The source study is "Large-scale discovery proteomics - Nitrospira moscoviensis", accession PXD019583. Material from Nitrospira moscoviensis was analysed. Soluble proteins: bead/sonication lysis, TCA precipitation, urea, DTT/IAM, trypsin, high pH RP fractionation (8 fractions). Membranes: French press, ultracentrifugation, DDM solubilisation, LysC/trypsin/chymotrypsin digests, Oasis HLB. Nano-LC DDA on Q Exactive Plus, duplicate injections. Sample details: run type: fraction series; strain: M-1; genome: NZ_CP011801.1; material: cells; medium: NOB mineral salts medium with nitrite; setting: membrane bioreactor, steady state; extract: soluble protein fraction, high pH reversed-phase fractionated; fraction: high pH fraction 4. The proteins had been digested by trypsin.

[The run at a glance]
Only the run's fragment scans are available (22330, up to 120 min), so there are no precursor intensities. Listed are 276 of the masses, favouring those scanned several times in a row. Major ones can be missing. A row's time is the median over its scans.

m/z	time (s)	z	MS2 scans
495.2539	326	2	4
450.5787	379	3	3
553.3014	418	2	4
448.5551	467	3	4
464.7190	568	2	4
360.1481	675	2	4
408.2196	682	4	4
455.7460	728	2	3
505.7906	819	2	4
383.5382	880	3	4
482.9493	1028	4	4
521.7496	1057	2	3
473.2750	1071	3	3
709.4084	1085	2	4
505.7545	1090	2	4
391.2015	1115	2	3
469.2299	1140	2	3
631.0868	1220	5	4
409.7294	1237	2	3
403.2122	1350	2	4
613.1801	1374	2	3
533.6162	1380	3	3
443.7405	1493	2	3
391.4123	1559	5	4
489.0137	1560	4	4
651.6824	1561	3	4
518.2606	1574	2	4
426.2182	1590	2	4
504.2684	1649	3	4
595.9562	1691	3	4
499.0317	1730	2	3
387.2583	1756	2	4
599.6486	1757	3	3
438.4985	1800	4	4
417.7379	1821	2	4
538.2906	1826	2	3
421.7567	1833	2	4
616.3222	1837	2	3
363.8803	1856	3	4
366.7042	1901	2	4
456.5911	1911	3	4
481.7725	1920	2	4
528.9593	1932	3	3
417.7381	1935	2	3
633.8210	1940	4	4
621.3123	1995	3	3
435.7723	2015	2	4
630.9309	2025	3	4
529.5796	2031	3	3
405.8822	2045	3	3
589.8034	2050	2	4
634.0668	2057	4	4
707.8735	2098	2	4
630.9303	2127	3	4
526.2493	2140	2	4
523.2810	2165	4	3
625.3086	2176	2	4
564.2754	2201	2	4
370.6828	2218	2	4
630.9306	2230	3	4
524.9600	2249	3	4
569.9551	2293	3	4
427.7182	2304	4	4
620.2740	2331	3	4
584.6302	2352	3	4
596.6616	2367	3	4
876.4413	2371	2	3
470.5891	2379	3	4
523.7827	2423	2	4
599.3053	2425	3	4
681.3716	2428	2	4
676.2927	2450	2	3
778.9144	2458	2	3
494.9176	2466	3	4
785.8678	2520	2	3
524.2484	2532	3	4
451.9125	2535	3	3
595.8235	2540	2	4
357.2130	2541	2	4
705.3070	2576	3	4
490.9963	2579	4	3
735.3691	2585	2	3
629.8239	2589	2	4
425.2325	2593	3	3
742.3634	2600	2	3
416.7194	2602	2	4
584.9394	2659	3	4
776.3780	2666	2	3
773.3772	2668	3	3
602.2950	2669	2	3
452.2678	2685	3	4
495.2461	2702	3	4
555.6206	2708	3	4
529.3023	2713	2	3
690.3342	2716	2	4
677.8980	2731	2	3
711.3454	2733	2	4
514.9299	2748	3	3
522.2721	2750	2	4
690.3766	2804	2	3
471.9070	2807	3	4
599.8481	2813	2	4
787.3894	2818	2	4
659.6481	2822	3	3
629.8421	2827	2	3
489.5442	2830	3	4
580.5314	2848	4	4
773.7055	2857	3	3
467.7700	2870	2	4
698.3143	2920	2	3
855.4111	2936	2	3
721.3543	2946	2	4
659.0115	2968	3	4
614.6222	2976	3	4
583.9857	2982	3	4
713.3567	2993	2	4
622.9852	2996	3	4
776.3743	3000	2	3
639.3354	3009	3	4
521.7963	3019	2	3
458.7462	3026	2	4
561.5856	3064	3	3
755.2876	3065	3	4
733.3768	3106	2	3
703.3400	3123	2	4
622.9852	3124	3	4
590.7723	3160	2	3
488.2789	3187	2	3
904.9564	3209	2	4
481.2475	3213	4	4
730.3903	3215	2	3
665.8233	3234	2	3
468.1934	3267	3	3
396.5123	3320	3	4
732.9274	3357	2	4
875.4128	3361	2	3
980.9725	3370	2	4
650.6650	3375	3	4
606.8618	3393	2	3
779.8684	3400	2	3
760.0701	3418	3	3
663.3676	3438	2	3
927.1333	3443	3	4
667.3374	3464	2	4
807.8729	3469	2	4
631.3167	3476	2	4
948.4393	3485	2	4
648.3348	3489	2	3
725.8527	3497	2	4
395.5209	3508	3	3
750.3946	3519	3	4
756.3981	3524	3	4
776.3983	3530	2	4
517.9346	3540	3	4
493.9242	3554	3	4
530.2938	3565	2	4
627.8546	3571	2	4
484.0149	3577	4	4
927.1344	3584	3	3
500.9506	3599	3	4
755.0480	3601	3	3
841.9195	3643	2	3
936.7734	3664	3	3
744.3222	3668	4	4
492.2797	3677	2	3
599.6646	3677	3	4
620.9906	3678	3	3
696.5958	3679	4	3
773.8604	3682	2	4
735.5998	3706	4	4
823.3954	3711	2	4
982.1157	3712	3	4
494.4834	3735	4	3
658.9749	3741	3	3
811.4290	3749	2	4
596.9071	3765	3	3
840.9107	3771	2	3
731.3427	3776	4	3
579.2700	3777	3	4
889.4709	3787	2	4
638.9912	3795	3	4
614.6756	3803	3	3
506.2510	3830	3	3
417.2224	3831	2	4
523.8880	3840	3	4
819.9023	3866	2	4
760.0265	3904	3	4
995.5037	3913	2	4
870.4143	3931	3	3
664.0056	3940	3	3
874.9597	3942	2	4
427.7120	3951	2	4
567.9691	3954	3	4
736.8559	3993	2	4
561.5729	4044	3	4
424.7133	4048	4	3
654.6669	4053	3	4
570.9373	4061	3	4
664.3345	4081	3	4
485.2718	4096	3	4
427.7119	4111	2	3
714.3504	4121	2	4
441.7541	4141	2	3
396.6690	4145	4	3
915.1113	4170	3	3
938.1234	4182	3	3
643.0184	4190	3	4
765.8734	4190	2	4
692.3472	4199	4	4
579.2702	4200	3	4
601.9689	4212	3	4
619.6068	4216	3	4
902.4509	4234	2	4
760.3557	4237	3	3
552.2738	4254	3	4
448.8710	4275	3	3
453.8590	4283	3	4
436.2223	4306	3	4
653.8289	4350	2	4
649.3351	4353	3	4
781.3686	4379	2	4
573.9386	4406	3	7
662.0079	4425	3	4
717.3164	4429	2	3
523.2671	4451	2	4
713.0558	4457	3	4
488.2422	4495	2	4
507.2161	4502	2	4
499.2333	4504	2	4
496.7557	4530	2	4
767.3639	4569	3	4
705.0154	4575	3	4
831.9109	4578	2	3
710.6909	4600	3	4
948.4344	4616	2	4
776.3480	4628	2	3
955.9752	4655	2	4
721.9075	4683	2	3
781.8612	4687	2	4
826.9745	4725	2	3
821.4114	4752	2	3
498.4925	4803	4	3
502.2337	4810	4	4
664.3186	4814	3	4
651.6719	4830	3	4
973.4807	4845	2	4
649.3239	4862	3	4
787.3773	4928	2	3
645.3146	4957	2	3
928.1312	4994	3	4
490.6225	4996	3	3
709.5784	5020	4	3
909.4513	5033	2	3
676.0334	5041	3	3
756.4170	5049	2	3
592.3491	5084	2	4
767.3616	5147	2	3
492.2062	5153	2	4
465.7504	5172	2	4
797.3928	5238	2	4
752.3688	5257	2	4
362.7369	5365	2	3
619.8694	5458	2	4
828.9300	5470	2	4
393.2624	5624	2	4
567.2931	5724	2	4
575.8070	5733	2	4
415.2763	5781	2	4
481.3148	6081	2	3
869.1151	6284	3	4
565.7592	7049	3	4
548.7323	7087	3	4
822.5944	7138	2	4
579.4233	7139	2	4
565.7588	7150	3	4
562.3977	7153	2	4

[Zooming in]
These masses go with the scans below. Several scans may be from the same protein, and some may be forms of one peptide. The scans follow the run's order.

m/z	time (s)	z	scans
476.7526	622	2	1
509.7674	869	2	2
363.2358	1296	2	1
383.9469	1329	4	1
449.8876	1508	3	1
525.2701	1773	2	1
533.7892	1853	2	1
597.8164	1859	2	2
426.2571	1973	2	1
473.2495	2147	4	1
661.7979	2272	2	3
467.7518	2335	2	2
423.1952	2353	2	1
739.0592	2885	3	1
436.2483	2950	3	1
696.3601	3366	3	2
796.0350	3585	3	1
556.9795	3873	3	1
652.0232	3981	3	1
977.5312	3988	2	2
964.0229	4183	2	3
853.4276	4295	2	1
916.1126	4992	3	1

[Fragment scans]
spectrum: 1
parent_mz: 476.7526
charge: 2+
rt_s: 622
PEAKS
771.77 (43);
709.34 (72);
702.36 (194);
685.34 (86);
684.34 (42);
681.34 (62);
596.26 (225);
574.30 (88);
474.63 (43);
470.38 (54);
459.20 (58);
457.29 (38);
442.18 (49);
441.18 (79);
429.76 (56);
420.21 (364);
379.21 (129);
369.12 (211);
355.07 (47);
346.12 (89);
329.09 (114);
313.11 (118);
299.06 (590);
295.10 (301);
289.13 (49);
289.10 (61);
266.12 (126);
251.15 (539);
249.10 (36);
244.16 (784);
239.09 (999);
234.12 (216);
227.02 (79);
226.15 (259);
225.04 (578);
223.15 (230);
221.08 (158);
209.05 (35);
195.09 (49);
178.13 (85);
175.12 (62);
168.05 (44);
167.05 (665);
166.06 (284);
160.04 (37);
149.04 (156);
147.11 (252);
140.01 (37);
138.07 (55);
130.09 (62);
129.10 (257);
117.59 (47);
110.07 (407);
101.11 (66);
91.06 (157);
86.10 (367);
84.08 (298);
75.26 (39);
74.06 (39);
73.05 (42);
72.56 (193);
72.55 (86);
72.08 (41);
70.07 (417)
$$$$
Peaks accounted for: {"147.11": "y1 +K", "244.16": "y2 +P", "574.30": "y5 +C[Carbamidomethyl]GL", "702.36": "y6 +Q", "420.21": "y7^2+ +H", "251.15": "b2 +LH", "379.21": "b3 +Q", "596.26": "b5 +C[Carbamidomethyl]G", "709.34": "b6 +L", "129.10": "y1-H2O", "130.09": "y1-NH3", "226.15": "y2-H2O", "223.15": "a2", "681.34": "a6", "346.12": "internal QC[Carbamidomethyl]G", "459.20": "internal QC[Carbamidomethyl]GL", "70.07": "immonium P", "84.08": "immonium K-NH3", "86.10": "immonium L/I", "101.11": "immonium K", "110.07": "immonium H"}
First choice: LHQC[Carbamidomethyl]GLPK
Chance of being right: 0.99
Protein: DNA-directed RNA polymerase subunit beta' (rpoC, A0A0K2G9J9)

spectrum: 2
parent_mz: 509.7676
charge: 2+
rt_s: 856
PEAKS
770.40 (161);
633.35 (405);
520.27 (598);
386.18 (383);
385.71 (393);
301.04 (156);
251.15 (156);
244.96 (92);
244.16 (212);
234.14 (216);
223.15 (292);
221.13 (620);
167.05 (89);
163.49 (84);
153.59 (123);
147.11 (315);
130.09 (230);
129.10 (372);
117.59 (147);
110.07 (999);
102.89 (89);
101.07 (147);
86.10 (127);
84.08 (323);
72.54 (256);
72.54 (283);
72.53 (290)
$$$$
Peaks accounted for: {"147.11": "y1 +K", "234.14": "y2 +S", "520.27": "y6", "633.35": "y7 +I", "770.40": "y8 +H", "385.71": "y8^2+", "386.18": "b3 +TFH", "129.10": "y1-H2O", "130.09": "y1-NH3", "221.13": "a2", "84.08": "immonium K-NH3", "86.10": "immonium L/I", "110.07": "immonium H"}
First choice: TFHIGGTASK
Chance of being right: 0.99
Protein: DNA-directed RNA polymerase subunit beta' (rpoC, A0A0K2G9J9)

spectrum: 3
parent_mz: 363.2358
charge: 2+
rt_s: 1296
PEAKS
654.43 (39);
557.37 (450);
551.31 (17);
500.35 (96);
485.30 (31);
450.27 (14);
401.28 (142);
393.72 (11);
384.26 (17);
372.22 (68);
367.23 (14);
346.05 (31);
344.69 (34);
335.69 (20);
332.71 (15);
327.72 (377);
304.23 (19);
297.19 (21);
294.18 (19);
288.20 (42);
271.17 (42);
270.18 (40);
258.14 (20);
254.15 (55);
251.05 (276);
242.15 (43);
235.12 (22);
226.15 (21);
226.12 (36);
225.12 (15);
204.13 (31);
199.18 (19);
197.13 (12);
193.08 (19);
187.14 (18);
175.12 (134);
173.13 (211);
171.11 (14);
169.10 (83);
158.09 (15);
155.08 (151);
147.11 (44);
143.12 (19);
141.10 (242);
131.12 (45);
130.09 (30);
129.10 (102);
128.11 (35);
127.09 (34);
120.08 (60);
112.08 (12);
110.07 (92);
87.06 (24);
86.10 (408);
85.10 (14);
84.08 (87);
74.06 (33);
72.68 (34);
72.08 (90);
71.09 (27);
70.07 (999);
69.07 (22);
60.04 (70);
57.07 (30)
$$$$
Peaks accounted for: {"175.12": "y1 +R", "288.20": "y2 +I", "401.28": "y3 +I", "500.35": "y4 +V", "557.37": "y5 +G", "654.43": "y6 +P", "327.72": "y6^2+", "169.10": "b2 +AP", "226.12": "b3 +G", "158.09": "y1-NH3", "271.17": "y2-NH3", "384.26": "y3-NH3", "141.10": "a2", "127.09": "internal PG-CO", "155.08": "internal PG", "254.15": "internal PGV", "270.18": "internal GVI", "367.23": "internal PGVI", "70.07": "immonium P", "72.08": "immonium V", "86.10": "immonium L/I"}
First choice: APGVIIR
Chance of being right: 0.99
Protein: DNA-directed RNA polymerase subunit beta' (rpoC, A0A0K2G9J9)

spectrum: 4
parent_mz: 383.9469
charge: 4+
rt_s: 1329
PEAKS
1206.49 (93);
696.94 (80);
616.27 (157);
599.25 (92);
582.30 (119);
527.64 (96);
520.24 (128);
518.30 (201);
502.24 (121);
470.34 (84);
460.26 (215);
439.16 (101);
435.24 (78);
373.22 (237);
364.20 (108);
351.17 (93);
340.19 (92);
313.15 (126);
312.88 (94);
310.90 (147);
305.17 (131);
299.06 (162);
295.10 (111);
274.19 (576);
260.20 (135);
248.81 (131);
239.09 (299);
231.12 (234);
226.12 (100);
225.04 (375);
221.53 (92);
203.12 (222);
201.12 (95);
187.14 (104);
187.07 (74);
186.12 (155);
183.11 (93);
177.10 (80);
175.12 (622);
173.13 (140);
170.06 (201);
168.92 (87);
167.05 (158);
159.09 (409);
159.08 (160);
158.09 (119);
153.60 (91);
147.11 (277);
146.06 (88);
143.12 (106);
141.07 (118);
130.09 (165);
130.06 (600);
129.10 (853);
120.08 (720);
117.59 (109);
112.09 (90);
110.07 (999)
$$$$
Peaks accounted for: {"175.12": "y1 +R", "274.19": "y2 +V", "460.26": "y3 +W", "186.12": "b2 +GK", "158.09": "y1-NH3", "305.17": "b3-H2O", "203.12": "b4-NH3^2+", "110.07": "immonium H", "112.09": "immonium R-NH3", "159.09": "immonium W"}
First choice: GKHVNVHEGDWVR
Chance of being right: 0.90
Protein: DNA-directed RNA polymerase subunit beta' (rpoC, A0A0K2G9J9)

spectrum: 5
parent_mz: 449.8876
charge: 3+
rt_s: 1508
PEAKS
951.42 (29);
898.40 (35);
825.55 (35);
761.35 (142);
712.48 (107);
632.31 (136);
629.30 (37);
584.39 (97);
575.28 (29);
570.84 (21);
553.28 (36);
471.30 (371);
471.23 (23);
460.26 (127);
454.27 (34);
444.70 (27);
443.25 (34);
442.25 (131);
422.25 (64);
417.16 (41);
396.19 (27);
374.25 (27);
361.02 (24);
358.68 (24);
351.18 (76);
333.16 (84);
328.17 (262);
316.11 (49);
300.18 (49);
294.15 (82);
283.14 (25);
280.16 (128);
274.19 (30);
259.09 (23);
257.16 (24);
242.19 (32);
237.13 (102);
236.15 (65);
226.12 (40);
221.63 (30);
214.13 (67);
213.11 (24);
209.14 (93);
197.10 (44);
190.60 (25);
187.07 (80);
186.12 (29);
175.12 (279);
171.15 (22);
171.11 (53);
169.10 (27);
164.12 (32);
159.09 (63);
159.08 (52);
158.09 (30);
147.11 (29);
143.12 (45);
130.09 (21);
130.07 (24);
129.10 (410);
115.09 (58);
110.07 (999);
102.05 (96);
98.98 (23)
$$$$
Against scan 4, this peptide measures about 185.12 Da lighter. Shared peaks include scan 4's y1, y2 and y3.
Peaks accounted for: {"175.12": "y1 +R", "274.19": "y2 +V", "460.26": "y3 +W", "575.28": "y4 +D", "632.31": "y5 +G", "761.35": "y6 +E", "898.40": "y7 +H", "237.13": "b2 +HV", "351.18": "b3 +N", "294.15": "b5^2+ +VH", "358.68": "b6^2+ +E", "444.70": "b8^2+ +GD", "158.09": "y1-NH3", "257.16": "y2-NH3", "442.25": "y3-H2O", "333.16": "b3-H2O", "209.14": "a2", "159.08": "internal EG-CO", "187.07": "internal EG", "102.05": "immonium E", "110.07": "immonium H", "159.09": "immonium W"}
First choice: HVNVHEGDWVR
Chance of being right: 0.99
Protein: DNA-directed RNA polymerase subunit beta' (rpoC, A0A0K2G9J9)

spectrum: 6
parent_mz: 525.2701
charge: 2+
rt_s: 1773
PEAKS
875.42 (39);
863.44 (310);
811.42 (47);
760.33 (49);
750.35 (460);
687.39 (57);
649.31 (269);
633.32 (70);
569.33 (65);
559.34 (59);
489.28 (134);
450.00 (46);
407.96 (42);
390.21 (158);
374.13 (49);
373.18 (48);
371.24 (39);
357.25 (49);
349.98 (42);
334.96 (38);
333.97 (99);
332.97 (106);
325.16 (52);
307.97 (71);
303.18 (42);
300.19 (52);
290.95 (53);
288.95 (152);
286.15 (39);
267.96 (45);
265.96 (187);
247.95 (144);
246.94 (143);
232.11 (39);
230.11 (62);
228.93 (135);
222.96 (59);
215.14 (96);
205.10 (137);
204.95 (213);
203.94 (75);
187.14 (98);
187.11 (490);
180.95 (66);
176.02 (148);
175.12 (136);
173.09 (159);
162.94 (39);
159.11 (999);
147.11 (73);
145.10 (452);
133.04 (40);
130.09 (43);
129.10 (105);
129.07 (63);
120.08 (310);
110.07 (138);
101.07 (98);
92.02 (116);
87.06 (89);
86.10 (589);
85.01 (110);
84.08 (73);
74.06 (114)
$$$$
Peaks accounted for: {"175.12": "y1 +R", "303.18": "y2 +Q", "390.21": "y3 +S", "489.28": "y4 +V", "649.31": "y5 +C[Carbamidomethyl]", "325.16": "y5^2+", "750.35": "y6 +T", "863.44": "y7 +L", "187.11": "b2 +SV", "300.19": "b3 +L", "286.15": "y2-NH3", "373.18": "y3-NH3", "159.11": "a2", "187.14": "internal LT-CO", "215.14": "internal LT", "74.06": "immonium T", "86.10": "immonium L/I", "101.07": "immonium Q", "133.04": "immonium C(cam)"}
First choice: SVLTC[Carbamidomethyl]VSQR
Chance of being right: 0.99
Protein: DNA-directed RNA polymerase subunit beta' (rpoC, A0A0K2G9J9)

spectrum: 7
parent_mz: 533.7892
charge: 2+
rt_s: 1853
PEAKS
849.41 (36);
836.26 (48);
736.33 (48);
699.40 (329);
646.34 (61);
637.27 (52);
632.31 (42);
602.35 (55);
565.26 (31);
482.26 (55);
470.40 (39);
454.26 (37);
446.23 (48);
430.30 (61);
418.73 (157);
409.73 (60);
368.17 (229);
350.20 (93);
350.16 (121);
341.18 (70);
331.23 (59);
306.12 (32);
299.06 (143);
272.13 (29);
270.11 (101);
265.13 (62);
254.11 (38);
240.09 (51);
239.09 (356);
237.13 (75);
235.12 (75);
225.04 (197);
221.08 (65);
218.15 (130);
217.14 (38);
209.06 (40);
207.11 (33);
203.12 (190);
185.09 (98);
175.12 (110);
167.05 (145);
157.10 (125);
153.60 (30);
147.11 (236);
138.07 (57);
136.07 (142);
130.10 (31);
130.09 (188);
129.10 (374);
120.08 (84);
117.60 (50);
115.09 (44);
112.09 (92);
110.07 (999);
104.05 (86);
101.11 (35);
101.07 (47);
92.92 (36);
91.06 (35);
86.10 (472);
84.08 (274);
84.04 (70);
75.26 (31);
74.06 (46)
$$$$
Peaks accounted for: {"147.11": "y1 +K", "218.15": "y2 +A", "331.23": "y3 +L", "430.30": "y4 +V", "602.35": "y6 +GD", "699.40": "y7 +P", "350.20": "y7^2+", "418.73": "y8^2+ +H", "368.17": "b3 +MVH", "637.27": "b6 +PGD", "736.33": "b7 +V", "849.41": "b8 +L", "129.10": "y1-H2O", "130.09": "y1-NH3", "409.73": "y8-H2O^2+", "350.16": "b3-H2O", "203.12": "a2", "235.12": "internal HP", "237.13": "internal VH", "270.11": "internal PGD", "482.26": "internal PGDVL", "84.08": "immonium K-NH3", "86.10": "immonium L/I", "101.11": "immonium K", "104.05": "immonium M", "110.07": "immonium H"}
First choice: MVHPGDVLAK
Chance of being right: 0.99
Protein: DNA-directed RNA polymerase subunit beta' (rpoC, A0A0K2G9J9)

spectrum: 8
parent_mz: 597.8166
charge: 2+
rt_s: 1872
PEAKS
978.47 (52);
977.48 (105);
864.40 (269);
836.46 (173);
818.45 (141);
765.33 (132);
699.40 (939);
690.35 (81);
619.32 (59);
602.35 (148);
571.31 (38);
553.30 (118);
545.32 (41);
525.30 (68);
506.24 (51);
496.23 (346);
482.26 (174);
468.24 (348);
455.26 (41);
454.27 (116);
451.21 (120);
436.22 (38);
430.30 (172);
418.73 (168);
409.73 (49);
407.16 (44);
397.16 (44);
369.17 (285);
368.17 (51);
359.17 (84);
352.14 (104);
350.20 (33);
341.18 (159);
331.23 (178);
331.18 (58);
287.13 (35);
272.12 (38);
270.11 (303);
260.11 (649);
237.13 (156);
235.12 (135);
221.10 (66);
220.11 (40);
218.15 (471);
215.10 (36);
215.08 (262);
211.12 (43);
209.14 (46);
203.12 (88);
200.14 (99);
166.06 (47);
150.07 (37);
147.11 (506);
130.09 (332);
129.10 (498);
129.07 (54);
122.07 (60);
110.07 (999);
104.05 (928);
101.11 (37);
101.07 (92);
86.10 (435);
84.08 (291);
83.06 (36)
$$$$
Compared with scan 7, this peptide measures about 128.05 Da heavier. The peaks in common include that scan's y1, y2, y3, y4, y6, y7, y7^2+ and y8^2+. Moved by the same mass: that scan's b3 to 496.23 (b5 here), b6 to 765.33 (b8 here), b7 to 864.40 (b9 here), b8 to 977.48 (b10 here).
Peaks accounted for: {"147.11": "y1 +K", "218.15": "y2 +A", "331.23": "y3 +L", "430.30": "y4 +V", "602.35": "y6 +GD", "699.40": "y7 +P", "350.20": "y7^2+", "836.46": "y8 +H", "418.73": "y8^2+", "129.07": "b2 +GA", "260.11": "b3 +M", "359.17": "b4 +V", "496.23": "b5 +H", "765.33": "b8 +PGD", "864.40": "b9 +V", "977.48": "b10 +L", "129.10": "y1-H2O", "130.09": "y1-NH3", "200.14": "y2-H2O", "818.45": "y8-H2O", "409.73": "y8-H2O^2+", "101.07": "a2", "331.18": "a4", "468.24": "a5", "209.14": "internal VH-CO", "215.10": "internal DV", "235.12": "internal HP", "237.13": "internal VH", "270.11": "internal PGD", "272.12": "internal GDV", "368.17": "internal MVH", "369.17": "internal PGDV", "407.16": "internal HPGD", "482.26": "internal PGDVL", "553.30": "internal PGDVLA", "84.08": "immonium K-NH3", "86.10": "immonium L/I", "101.11": "immonium K", "104.05": "immonium M", "110.07": "immonium H"}
First choice: GAMVHPGDVLAK
Chance of being right: 0.99
Protein: DNA-directed RNA polymerase subunit beta' (rpoC, A0A0K2G9J9)

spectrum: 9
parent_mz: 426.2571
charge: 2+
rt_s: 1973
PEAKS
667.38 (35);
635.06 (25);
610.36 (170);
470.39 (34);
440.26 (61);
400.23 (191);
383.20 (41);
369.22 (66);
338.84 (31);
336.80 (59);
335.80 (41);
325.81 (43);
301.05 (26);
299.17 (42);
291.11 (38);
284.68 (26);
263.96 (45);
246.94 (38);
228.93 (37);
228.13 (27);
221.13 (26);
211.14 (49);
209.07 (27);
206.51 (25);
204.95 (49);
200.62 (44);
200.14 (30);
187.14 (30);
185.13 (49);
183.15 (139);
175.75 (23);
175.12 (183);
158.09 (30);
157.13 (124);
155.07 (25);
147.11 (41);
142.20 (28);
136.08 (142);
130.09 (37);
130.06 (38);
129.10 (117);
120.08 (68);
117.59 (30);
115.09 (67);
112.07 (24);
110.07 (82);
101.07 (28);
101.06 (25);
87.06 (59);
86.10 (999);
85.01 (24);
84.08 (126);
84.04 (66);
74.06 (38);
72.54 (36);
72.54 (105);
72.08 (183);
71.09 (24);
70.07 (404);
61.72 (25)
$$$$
Peaks accounted for: {"175.12": "y1 +R", "369.22": "y3 +PP", "440.26": "y4 +A", "667.38": "y6 +NL", "185.13": "b2 +AL", "299.17": "b3 +N", "158.09": "y1-NH3", "157.13": "a2", "70.07": "immonium P", "86.10": "immonium L/I", "87.06": "immonium N"}
First choice: ALNLAPPR
Chance of being right: 0.95
Protein: Uncharacterized AAA domain-containing protein ycf46 (NITMOv2_3713, A0A0K2GGL7)

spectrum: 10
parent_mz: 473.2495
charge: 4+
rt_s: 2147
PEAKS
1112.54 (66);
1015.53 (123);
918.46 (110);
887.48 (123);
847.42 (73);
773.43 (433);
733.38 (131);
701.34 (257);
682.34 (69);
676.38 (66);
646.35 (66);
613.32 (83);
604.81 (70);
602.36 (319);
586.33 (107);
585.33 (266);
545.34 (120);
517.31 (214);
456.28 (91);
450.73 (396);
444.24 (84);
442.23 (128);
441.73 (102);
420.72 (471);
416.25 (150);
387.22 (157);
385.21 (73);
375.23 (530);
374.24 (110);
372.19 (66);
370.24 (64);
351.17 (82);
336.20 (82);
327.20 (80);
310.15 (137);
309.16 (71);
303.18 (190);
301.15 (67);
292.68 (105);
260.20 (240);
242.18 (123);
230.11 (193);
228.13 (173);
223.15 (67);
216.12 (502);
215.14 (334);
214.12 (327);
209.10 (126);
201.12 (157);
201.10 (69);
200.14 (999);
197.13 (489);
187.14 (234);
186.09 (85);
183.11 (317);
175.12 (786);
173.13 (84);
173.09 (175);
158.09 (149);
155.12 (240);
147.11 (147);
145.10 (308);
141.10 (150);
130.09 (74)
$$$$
Peaks accounted for: {"175.12": "y1 +R", "303.18": "y2 +Q", "517.31": "y4 +TL", "646.35": "y5 +E", "733.38": "y6 +S", "847.42": "y7 +N", "918.46": "y8 +A", "1112.54": "y10 +GH", "613.32": "y11^2+ +I", "158.09": "y1-NH3", "450.73": "y8-H2O^2+", "215.14": "a2", "310.15": "internal TAH"}
First choice: EIITAHIGHANSETLQR
Chance of being right: 0.99
Protein: DUF3422 domain-containing protein (NITMOv2_3590, A0A0K2GH96)
Another precursor seems to contribute: NITAGANPMEIKR, 3+, precursor 472.25. Ions: b2 228.13, y4 545.34, y5 676.38, y6 773.43, y7 887.48, y9 1015.53

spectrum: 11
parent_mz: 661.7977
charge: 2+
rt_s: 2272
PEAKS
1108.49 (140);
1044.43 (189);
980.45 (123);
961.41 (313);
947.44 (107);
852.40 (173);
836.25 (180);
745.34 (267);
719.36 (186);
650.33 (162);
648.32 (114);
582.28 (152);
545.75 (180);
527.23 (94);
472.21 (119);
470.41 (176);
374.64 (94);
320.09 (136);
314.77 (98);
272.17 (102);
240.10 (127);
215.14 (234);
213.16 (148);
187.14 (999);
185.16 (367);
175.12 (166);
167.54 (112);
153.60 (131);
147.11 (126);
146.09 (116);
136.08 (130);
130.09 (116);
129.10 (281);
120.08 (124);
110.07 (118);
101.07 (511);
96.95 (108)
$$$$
Peaks accounted for: {"147.11": "y1 +K", "582.28": "y6", "745.34": "y7 +Y", "961.41": "y9 +SE", "215.14": "b2 +TL", "129.10": "y1-H2O", "130.09": "y1-NH3", "472.21": "y9-H2O^2+", "187.14": "a2", "120.08": "immonium F", "136.08": "immonium Y"}
First choice: TLM[Oxidation]SEYGSSGFK
Chance of being right: 0.90
Protein: DNA-directed RNA polymerase subunit beta' (rpoC, A0A0K2G9J9)

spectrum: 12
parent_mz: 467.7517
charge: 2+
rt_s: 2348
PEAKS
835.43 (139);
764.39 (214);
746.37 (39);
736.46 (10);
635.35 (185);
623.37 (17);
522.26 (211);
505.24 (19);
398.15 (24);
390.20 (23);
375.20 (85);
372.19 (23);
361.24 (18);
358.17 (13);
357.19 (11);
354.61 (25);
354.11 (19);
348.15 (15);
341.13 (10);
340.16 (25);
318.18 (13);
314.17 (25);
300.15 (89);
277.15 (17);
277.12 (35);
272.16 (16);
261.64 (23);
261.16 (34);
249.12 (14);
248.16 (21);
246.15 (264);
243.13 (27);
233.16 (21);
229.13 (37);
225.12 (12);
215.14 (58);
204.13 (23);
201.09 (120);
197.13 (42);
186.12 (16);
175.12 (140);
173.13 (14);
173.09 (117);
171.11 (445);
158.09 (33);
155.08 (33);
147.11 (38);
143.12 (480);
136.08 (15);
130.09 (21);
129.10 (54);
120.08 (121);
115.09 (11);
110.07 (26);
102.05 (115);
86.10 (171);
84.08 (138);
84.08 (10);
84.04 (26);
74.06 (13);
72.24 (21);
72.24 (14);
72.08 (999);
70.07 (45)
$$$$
Peaks accounted for: {"175.12": "y1 +R", "246.15": "y2 +A", "375.20": "y3 +E", "522.26": "y4 +F", "261.64": "y4^2+", "635.35": "y5 +L", "318.18": "y5^2+", "764.39": "y6 +E", "835.43": "y7 +A", "171.11": "b2 +VA", "300.15": "b3 +E", "158.09": "y1-NH3", "229.13": "y2-NH3", "357.19": "y3-H2O", "358.17": "y3-NH3", "505.24": "y4-NH3", "746.37": "y6-H2O", "143.12": "a2", "272.16": "a3", "173.09": "internal AE-CO", "201.09": "internal AE", "215.14": "internal EL-CO", "225.12": "internal EL-H2O", "233.16": "internal LF-CO", "243.13": "internal EL", "249.12": "internal FE-CO", "261.16": "internal LF", "277.12": "internal FE", "314.17": "internal AEL", "348.15": "internal FEA", "372.19": "internal ELF-H2O", "390.20": "internal ELF", "72.08": "immonium V", "84.04": "immonium E-H2O", "86.10": "immonium L/I", "102.05": "immonium E", "120.08": "immonium F"}
First choice: VAELFEAR
Chance of being right: 0.99
Protein: DNA-directed RNA polymerase subunit beta' (rpoC, A0A0K2G9J9)

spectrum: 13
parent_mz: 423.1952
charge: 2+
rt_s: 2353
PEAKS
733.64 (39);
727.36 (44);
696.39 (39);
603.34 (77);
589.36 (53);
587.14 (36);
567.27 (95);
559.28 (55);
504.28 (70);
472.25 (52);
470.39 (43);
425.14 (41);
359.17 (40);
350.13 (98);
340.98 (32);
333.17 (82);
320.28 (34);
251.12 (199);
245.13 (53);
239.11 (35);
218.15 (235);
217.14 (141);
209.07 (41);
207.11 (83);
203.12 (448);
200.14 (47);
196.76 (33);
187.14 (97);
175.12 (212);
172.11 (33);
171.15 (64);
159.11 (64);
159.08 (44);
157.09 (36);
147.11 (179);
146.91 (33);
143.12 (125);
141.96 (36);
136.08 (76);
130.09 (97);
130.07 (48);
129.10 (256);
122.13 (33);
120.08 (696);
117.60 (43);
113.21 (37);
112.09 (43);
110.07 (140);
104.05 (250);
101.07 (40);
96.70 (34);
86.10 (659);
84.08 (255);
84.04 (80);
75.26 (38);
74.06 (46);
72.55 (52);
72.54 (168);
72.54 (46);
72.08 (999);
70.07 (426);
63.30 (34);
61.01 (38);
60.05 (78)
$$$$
Peaks accounted for: {"147.11": "y1 +K", "218.15": "y2 +A", "333.17": "y3 +D", "567.27": "y5 +SF", "129.10": "y1-H2O", "130.09": "y1-NH3", "200.14": "y2-H2O", "251.12": "a2", "350.13": "internal SFD", "60.05": "immonium S", "84.08": "immonium K-NH3", "104.05": "immonium M", "120.08": "immonium F"}
First choice: FMSFDAK
Chance of being right: 0.95
Protein: DNA-directed RNA polymerase subunit beta' (rpoC, A0A0K2G9J9)

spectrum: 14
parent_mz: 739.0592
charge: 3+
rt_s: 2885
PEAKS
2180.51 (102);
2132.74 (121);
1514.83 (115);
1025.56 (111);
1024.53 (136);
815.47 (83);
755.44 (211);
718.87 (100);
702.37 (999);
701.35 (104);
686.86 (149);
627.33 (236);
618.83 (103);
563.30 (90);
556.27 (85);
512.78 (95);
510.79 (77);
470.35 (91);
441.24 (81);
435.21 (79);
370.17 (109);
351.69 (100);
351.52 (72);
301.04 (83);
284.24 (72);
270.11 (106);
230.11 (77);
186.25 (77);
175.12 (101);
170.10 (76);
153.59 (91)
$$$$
Peaks accounted for: {"702.37": "y7", "351.69": "y7^2+", "815.47": "y8 +L", "755.44": "b6", "1024.53": "b9 +PGD", "512.78": "b9^2+", "563.30": "b10^2+ +T", "627.33": "b11^2+ +Q", "230.11": "internal TQ", "270.11": "internal PGD", "370.17": "internal PGSQ", "556.27": "internal PGSQVS"}
First choice: KVRIEEPGDTQFLPGSQVSK
Chance of being right: 0.90
Protein: DNA-directed RNA polymerase subunit beta' (rpoC, A0A0K2G9J9)

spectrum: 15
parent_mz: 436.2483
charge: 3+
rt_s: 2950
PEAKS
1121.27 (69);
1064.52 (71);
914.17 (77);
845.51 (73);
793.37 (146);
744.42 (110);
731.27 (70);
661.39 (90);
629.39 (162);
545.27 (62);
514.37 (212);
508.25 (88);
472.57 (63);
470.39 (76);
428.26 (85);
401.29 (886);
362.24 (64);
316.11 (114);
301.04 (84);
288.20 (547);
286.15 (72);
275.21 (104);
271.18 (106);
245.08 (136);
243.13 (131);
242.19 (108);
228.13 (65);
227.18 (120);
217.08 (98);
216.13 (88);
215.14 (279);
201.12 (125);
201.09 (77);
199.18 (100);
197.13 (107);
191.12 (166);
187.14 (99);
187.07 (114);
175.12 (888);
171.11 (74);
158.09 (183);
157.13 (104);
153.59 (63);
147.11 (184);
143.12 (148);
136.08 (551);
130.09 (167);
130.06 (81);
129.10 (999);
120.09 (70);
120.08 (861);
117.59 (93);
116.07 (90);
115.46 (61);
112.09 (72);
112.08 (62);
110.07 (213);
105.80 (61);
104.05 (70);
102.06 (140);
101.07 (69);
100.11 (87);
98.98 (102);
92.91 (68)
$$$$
Peaks accounted for: {"175.12": "y1 +R", "288.20": "y2 +L", "401.29": "y3 +I", "514.37": "y4 +I", "629.39": "y5 +D", "744.42": "y6 +D", "242.19": "b2 +IK", "793.37": "b7", "158.09": "y1-NH3", "271.18": "y2-NH3", "112.09": "immonium R-NH3", "136.08": "immonium Y"}
First choice: IKASYDDIILR
Chance of being right: 0.98
Protein: Putative Polysaccharide export protein (NITMOv2_3416, A0A0K2GFS0)

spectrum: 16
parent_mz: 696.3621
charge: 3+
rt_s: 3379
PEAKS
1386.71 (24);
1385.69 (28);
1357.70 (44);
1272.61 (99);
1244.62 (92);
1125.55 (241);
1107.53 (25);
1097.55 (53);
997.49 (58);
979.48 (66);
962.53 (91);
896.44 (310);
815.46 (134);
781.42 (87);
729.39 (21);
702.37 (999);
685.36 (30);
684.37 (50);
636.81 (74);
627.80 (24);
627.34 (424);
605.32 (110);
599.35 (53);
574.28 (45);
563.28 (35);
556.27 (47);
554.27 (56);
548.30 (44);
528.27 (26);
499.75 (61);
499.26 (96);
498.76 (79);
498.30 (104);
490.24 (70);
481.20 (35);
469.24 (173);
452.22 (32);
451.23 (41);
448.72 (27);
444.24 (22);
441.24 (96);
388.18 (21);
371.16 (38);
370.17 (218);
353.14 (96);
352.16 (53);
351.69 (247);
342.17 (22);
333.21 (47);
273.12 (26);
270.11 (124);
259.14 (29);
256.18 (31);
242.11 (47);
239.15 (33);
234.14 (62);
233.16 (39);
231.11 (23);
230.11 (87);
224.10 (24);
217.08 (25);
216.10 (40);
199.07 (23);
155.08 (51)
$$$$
Relative to scan 14, the neutral mass is about 128.09 Da lighter. Shared peaks include that scan's y7, y7^2+ and y8. Shifted by that mass, divided by the ion's charge: that scan's b6 to 627.34 (b5 here), b9 to 896.44 (b8 here), b9^2+ to 448.72 (b8^2+ here), b11^2+ to 563.28 (b10^2+ here).
Peaks accounted for: {"234.14": "y2 +SK", "333.21": "y3 +V", "548.30": "y5 +SQ", "605.32": "y6 +G", "702.37": "y7 +P", "351.69": "y7^2+", "815.46": "y8 +L", "962.53": "y9 +F", "256.18": "b2 +VR", "498.30": "b4 +IE", "627.34": "b5 +E", "781.42": "b7 +PG", "896.44": "b8 +D", "448.72": "b8^2+", "997.49": "b9 +T", "1125.55": "b10 +Q", "563.28": "b10^2+", "1272.61": "b11 +F", "636.81": "b11^2+", "444.24": "y4-NH3", "684.37": "y7-H2O", "239.15": "b2-NH3", "979.48": "b9-H2O", "490.24": "b9-H2O^2+", "1107.53": "b10-H2O", "554.27": "b10-H2O^2+", "627.80": "b11-H2O^2+", "599.35": "a5", "1097.55": "a10", "1244.62": "a11", "155.08": "internal PG", "199.07": "internal DT-H2O", "216.10": "internal SQ", "217.08": "internal DT", "224.10": "internal PGS-H2O", "230.11": "internal TQ", "242.11": "internal PGS", "270.11": "internal PGD", "273.12": "internal GSQ", "370.17": "internal PGSQ", "469.24": "internal PGSQV", "528.27": "internal RIEE", "556.27": "internal PGSQVS"}
First choice: VRIEEPGDTQFLPGSQVSK
Chance of being right: 0.99
Protein: DNA-directed RNA polymerase subunit beta' (rpoC, A0A0K2G9J9)

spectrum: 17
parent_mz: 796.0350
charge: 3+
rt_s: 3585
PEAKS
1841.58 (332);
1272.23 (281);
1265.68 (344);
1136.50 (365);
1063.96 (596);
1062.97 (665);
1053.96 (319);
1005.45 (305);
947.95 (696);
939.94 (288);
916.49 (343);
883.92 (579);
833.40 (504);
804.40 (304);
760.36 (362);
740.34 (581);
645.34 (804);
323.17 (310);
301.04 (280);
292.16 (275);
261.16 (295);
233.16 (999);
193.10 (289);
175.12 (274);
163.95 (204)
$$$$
Peaks accounted for: {"175.12": "y1 +R", "645.34": "y5", "323.17": "y5^2+", "760.36": "y6 +D", "740.34": "y13^2+", "833.40": "y15^2+ +SV", "883.92": "y16^2+ +T", "947.95": "y17^2+ +Q", "1005.45": "y18^2+ +D", "1062.97": "y19^2+ +D", "1136.50": "y20^2+ +F", "261.16": "b2 +IF", "1053.96": "y19-H2O^2+", "233.16": "a2"}
First choice: IFDDQTSVATSFTPDDQGRER via the M+1 peak
Chance of being right: 0.99
Protein: DUF3422 domain-containing protein (NITMOv2_3590, A0A0K2GH96)

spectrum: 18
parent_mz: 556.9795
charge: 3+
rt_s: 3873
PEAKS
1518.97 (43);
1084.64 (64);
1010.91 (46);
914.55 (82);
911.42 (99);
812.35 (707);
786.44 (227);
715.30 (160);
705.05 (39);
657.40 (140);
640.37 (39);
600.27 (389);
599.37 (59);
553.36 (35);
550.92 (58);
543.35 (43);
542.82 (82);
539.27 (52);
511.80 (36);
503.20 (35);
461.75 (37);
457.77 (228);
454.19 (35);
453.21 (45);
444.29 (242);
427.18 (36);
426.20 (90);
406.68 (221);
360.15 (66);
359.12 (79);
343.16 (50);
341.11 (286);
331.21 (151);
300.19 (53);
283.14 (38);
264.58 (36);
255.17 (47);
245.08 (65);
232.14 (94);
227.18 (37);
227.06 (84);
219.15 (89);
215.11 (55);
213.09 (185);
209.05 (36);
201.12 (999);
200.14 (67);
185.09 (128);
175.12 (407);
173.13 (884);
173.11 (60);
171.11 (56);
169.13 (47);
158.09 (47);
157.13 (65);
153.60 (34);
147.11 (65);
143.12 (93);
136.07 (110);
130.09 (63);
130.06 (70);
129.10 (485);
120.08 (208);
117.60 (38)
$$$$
Peaks accounted for: {"175.12": "y1 +R", "232.14": "y2 +G", "331.21": "y3 +V", "444.29": "y4 +I", "657.40": "y6 +NV", "786.44": "y7 +E", "457.77": "y8^2+ +K", "1084.64": "y10 +GL", "542.82": "y10^2+", "599.37": "y11^2+ +L", "245.08": "b2 +ED", "359.12": "b3 +N", "158.09": "y1-NH3", "215.11": "y2-NH3", "640.37": "y6-NH3", "227.06": "b2-H2O", "341.11": "b3-H2O", "454.19": "b4-H2O", "343.16": "internal DNL"}
First choice: EDNLLGLKENVIVGR
Chance of being right: 0.99
Protein: DNA-directed RNA polymerase subunit beta' (rpoC, A0A0K2G9J9)

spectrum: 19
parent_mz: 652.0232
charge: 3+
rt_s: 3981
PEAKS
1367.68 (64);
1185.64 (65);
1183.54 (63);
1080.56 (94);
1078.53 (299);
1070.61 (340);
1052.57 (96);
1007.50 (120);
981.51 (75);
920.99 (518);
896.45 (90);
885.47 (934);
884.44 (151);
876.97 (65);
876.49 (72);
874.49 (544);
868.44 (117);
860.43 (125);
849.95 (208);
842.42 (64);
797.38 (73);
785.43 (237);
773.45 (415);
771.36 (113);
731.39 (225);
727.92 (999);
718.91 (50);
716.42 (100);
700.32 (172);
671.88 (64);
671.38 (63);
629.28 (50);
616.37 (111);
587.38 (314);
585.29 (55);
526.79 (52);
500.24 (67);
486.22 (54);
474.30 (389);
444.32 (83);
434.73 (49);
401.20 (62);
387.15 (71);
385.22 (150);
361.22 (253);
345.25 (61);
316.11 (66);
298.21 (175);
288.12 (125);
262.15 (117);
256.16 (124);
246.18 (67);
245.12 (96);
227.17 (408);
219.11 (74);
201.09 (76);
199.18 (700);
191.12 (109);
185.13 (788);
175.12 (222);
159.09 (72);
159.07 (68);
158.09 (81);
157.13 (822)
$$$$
Peaks accounted for: {"175.12": "y1 +R", "262.15": "y2 +S", "361.22": "y3 +V", "474.30": "y4 +I", "587.38": "y5 +I", "716.42": "y6 +E", "773.45": "y7 +G", "874.49": "y8 +T", "1070.61": "y10 +PV", "1185.64": "y11 +D", "671.38": "y12^2+ +R", "727.92": "y13^2+ +I", "785.43": "y14^2+ +D", "849.95": "y15^2+ +E", "885.47": "y16^2+ +A", "920.99": "y17^2+ +A", "185.13": "b2 +LA", "256.16": "b3 +A", "500.24": "b5 +ED", "385.22": "b7^2+ +IR", "884.44": "b8 +D", "1080.56": "b10 +PV", "1367.68": "b13 +TGE", "158.09": "y1-NH3", "245.12": "y2-NH3", "718.91": "y13-H2O^2+", "157.13": "a2", "1052.57": "a10", "159.07": "internal TG", "199.18": "internal II-CO", "201.09": "internal AE", "227.17": "internal II", "288.12": "internal TGE", "316.11": "internal AED", "387.15": "internal AAED", "401.20": "internal TGEI", "671.88": "y12^2+ M+1"}
First choice: LAAEDIRDPVTGEIIVSR
Chance of being right: 0.99
Protein: DNA-directed RNA polymerase subunit beta' (rpoC, A0A0K2G9J9)

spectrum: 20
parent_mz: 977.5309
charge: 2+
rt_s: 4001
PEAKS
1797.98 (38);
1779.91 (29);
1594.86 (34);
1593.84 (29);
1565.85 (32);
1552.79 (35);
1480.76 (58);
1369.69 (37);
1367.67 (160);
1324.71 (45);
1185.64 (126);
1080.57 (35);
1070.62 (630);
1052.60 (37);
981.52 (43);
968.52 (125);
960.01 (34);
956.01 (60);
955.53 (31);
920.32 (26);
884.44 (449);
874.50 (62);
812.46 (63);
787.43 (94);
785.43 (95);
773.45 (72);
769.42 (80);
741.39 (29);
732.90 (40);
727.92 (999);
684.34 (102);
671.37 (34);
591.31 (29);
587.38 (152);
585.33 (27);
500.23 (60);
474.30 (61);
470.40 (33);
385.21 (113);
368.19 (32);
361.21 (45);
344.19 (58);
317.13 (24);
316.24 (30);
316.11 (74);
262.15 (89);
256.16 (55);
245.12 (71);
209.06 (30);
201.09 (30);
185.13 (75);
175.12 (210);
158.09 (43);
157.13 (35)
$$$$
Same neutral mass as scan 19, in a different charge state and at about the same time. Shared peaks include that scan's y5, y7, y8, y10, y11, y12^2+, y13^2+ and y14^2+.
Peaks accounted for: {"175.12": "y1 +R", "262.15": "y2 +S", "361.21": "y3 +V", "474.30": "y4 +I", "587.38": "y5 +I", "773.45": "y7 +GE", "874.50": "y8 +T", "1070.62": "y10 +PV", "1185.64": "y11 +D", "671.37": "y12^2+ +R", "727.92": "y13^2+ +I", "785.43": "y14^2+ +D", "185.13": "b2 +LA", "256.16": "b3 +A", "500.23": "b5 +ED", "769.42": "b7 +IR", "884.44": "b8 +D", "1080.57": "b10 +PV", "591.31": "b11^2+ +T", "1367.67": "b13 +GE", "684.34": "b13^2+", "1480.76": "b14 +I", "1593.84": "b15 +I", "158.09": "y1-NH3", "245.12": "y2-NH3", "344.19": "y3-NH3", "1052.60": "y10-H2O", "1324.71": "y12-NH3", "157.13": "a2", "1565.85": "a15", "968.52": "precursor-H2O^2+", "201.09": "internal AE", "316.11": "internal AED", "385.21": "internal DIR"}
First choice: LAAEDIRDPVTGEIIVSR
Chance of being right: 0.99
Protein: DNA-directed RNA polymerase subunit beta' (rpoC, A0A0K2G9J9)

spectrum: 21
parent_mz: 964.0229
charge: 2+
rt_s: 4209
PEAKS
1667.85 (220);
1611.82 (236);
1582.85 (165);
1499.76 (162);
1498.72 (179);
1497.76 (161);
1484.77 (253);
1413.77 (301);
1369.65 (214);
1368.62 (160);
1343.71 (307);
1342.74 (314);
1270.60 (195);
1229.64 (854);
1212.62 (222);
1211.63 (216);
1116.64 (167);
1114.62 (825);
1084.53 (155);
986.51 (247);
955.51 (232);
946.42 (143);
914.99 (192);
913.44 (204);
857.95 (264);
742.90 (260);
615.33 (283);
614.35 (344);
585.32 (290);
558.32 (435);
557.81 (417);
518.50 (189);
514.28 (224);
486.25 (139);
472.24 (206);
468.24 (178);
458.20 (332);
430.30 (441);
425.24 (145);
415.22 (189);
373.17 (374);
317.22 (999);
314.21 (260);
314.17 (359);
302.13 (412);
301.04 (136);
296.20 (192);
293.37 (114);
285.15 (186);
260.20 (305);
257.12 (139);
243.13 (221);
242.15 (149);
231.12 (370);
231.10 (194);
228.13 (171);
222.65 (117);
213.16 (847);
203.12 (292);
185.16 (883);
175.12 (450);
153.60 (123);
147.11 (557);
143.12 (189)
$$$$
Peaks accounted for: {"147.11": "y1 +K", "260.20": "y2 +L", "317.22": "y3 +G", "430.30": "y4 +L", "1114.62": "y10", "557.81": "y10^2+", "1229.64": "y11 +N[Deamidated]", "615.33": "y11^2+", "1342.74": "y12 +I", "1413.77": "y13 +A", "742.90": "y14^2+ +A", "857.95": "y16^2+ +TE", "213.16": "b2 +VL", "314.21": "b3 +T", "514.28": "b5 +EA", "585.32": "b6 +A", "1497.76": "b14", "1667.85": "b16 +LG", "1211.63": "y11-H2O", "1212.62": "y11-NH3", "296.20": "b3-H2O", "425.24": "b4-H2O", "185.16": "a2", "955.51": "precursor-NH3^2+", "228.13": "internal NL", "231.10": "internal TE", "302.13": "internal TEA", "373.17": "internal TEAA", "415.22": "internal LTEA", "458.20": "internal N[Deamidated]GRE", "558.32": "y10^2+ M+1"}
First choice: VLTEAAIN[Deamidated]GREDNLLGLK
Chance of being right: 0.99
Protein: DNA-directed RNA polymerase subunit beta' (rpoC, A0A0K2G9J9)

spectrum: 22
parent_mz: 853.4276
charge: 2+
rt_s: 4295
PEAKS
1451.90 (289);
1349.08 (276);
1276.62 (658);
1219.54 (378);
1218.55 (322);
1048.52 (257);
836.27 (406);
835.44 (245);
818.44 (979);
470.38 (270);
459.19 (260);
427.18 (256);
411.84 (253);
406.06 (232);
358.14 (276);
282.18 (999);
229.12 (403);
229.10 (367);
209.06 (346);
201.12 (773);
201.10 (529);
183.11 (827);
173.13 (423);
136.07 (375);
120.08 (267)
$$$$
Peaks accounted for: none
First choice: no confident match

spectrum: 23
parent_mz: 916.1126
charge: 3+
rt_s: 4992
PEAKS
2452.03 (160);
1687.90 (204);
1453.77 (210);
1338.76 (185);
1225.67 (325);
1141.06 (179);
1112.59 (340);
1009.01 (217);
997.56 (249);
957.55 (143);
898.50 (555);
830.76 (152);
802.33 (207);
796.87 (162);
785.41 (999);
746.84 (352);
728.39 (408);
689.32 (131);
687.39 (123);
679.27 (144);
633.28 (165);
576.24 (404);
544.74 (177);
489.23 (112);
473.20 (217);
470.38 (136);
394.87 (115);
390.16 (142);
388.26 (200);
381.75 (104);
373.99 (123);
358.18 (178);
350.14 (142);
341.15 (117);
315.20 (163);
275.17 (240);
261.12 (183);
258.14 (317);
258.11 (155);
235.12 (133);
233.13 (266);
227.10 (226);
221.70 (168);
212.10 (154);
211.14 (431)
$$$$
Peaks accounted for: {"275.17": "y2 +QK", "388.26": "y3 +L", "728.39": "y6 +PNE", "785.41": "y7 +G", "898.50": "y8 +L", "997.56": "y9 +V", "1112.59": "y10 +D", "1225.67": "y11 +L", "1338.76": "y12 +I", "1453.77": "y13 +D", "1687.90": "y15 +PH", "1009.01": "y19^2+", "258.11": "b3 +AGE", "258.14": "y2-NH3", "211.14": "internal PL", "212.10": "internal NP", "227.10": "internal EP", "235.12": "internal PH", "350.14": "internal PHD", "358.18": "internal PLM[Oxidation]", "473.20": "internal PLM[Oxidation]D"}
First choice: AGEPLM[Oxidation]DGSANPHDILDVLGPNELQK
Chance of being right: 0.99
Protein: DNA-directed RNA polymerase subunit beta' (rpoC, A0A0K2G9J9)

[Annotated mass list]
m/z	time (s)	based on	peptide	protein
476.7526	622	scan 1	LHQC[Carbamidomethyl]GLPK	rpoC
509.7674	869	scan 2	TFHIGGTASK	rpoC
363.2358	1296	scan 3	APGVIIR	rpoC
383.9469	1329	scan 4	GKHVNVHEGDWVR	rpoC
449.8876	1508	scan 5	HVNVHEGDWVR	rpoC
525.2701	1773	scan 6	SVLTC[Carbamidomethyl]VSQR	rpoC
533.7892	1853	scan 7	MVHPGDVLAK	rpoC
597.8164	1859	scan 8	GAMVHPGDVLAK	rpoC
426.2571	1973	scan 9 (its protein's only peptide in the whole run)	ALNLAPPR	Uncharacterized AAA domain-containing protein ycf46 (A0A0K2GGL7) (rests on one peptide)
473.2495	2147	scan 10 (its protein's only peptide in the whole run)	EIITAHIGHANSETLQR	DUF3422 domain-containing protein (A0A0K2GH96) (rests on one peptide)
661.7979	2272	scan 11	TLM[Oxidation]SEYGSSGFK	rpoC
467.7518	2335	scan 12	VAELFEAR	rpoC
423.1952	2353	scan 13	FMSFDAK	rpoC
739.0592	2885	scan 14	KVRIEEPGDTQFLPGSQVSK	rpoC
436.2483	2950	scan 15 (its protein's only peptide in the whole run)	IKASYDDIILR	Putative Polysaccharide export protein (A0A0K2GFS0) (rests on one peptide)
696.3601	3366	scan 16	VRIEEPGDTQFLPGSQVSK	rpoC
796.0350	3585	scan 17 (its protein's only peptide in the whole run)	IFDDQTSVATSFTPDDQGRER via the M+1 peak	DUF3422 domain-containing protein (A0A0K2GH96) (rests on one peptide)
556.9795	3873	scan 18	EDNLLGLKENVIVGR	rpoC
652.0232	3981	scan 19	LAAEDIRDPVTGEIIVSR	rpoC
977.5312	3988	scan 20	LAAEDIRDPVTGEIIVSR	rpoC
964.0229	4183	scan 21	VLTEAAIN[Deamidated]GREDNLLGLK	rpoC
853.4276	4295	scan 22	no label	-
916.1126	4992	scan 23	AGEPLM[Oxidation]DGSANPHDILDVLGPNELQK	rpoC

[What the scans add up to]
- Scans 1, 2, 3, 4, 5, 6, 7, 8, 11, 12, 13, 14, 16, 18, 19, 20, 21 and 23: 17 peptides of DNA-directed RNA polymerase subunit beta' (rpoC, A0A0K2G9J9). These scans cover residues 167-178, 288-294, 364-371, 825-842, 866-874, 916-925, 942-948, 1102-1113, 1131-1138, 1182-1220, 1252-1271 and 1320-1344 of its 1395 residues.
- Scans 10 and 17: 2 peptides of DUF3422 domain-containing protein (NITMOv2_3590, A0A0K2GH96). These scans cover residues 169-189 and 247-263 of its 455 residues.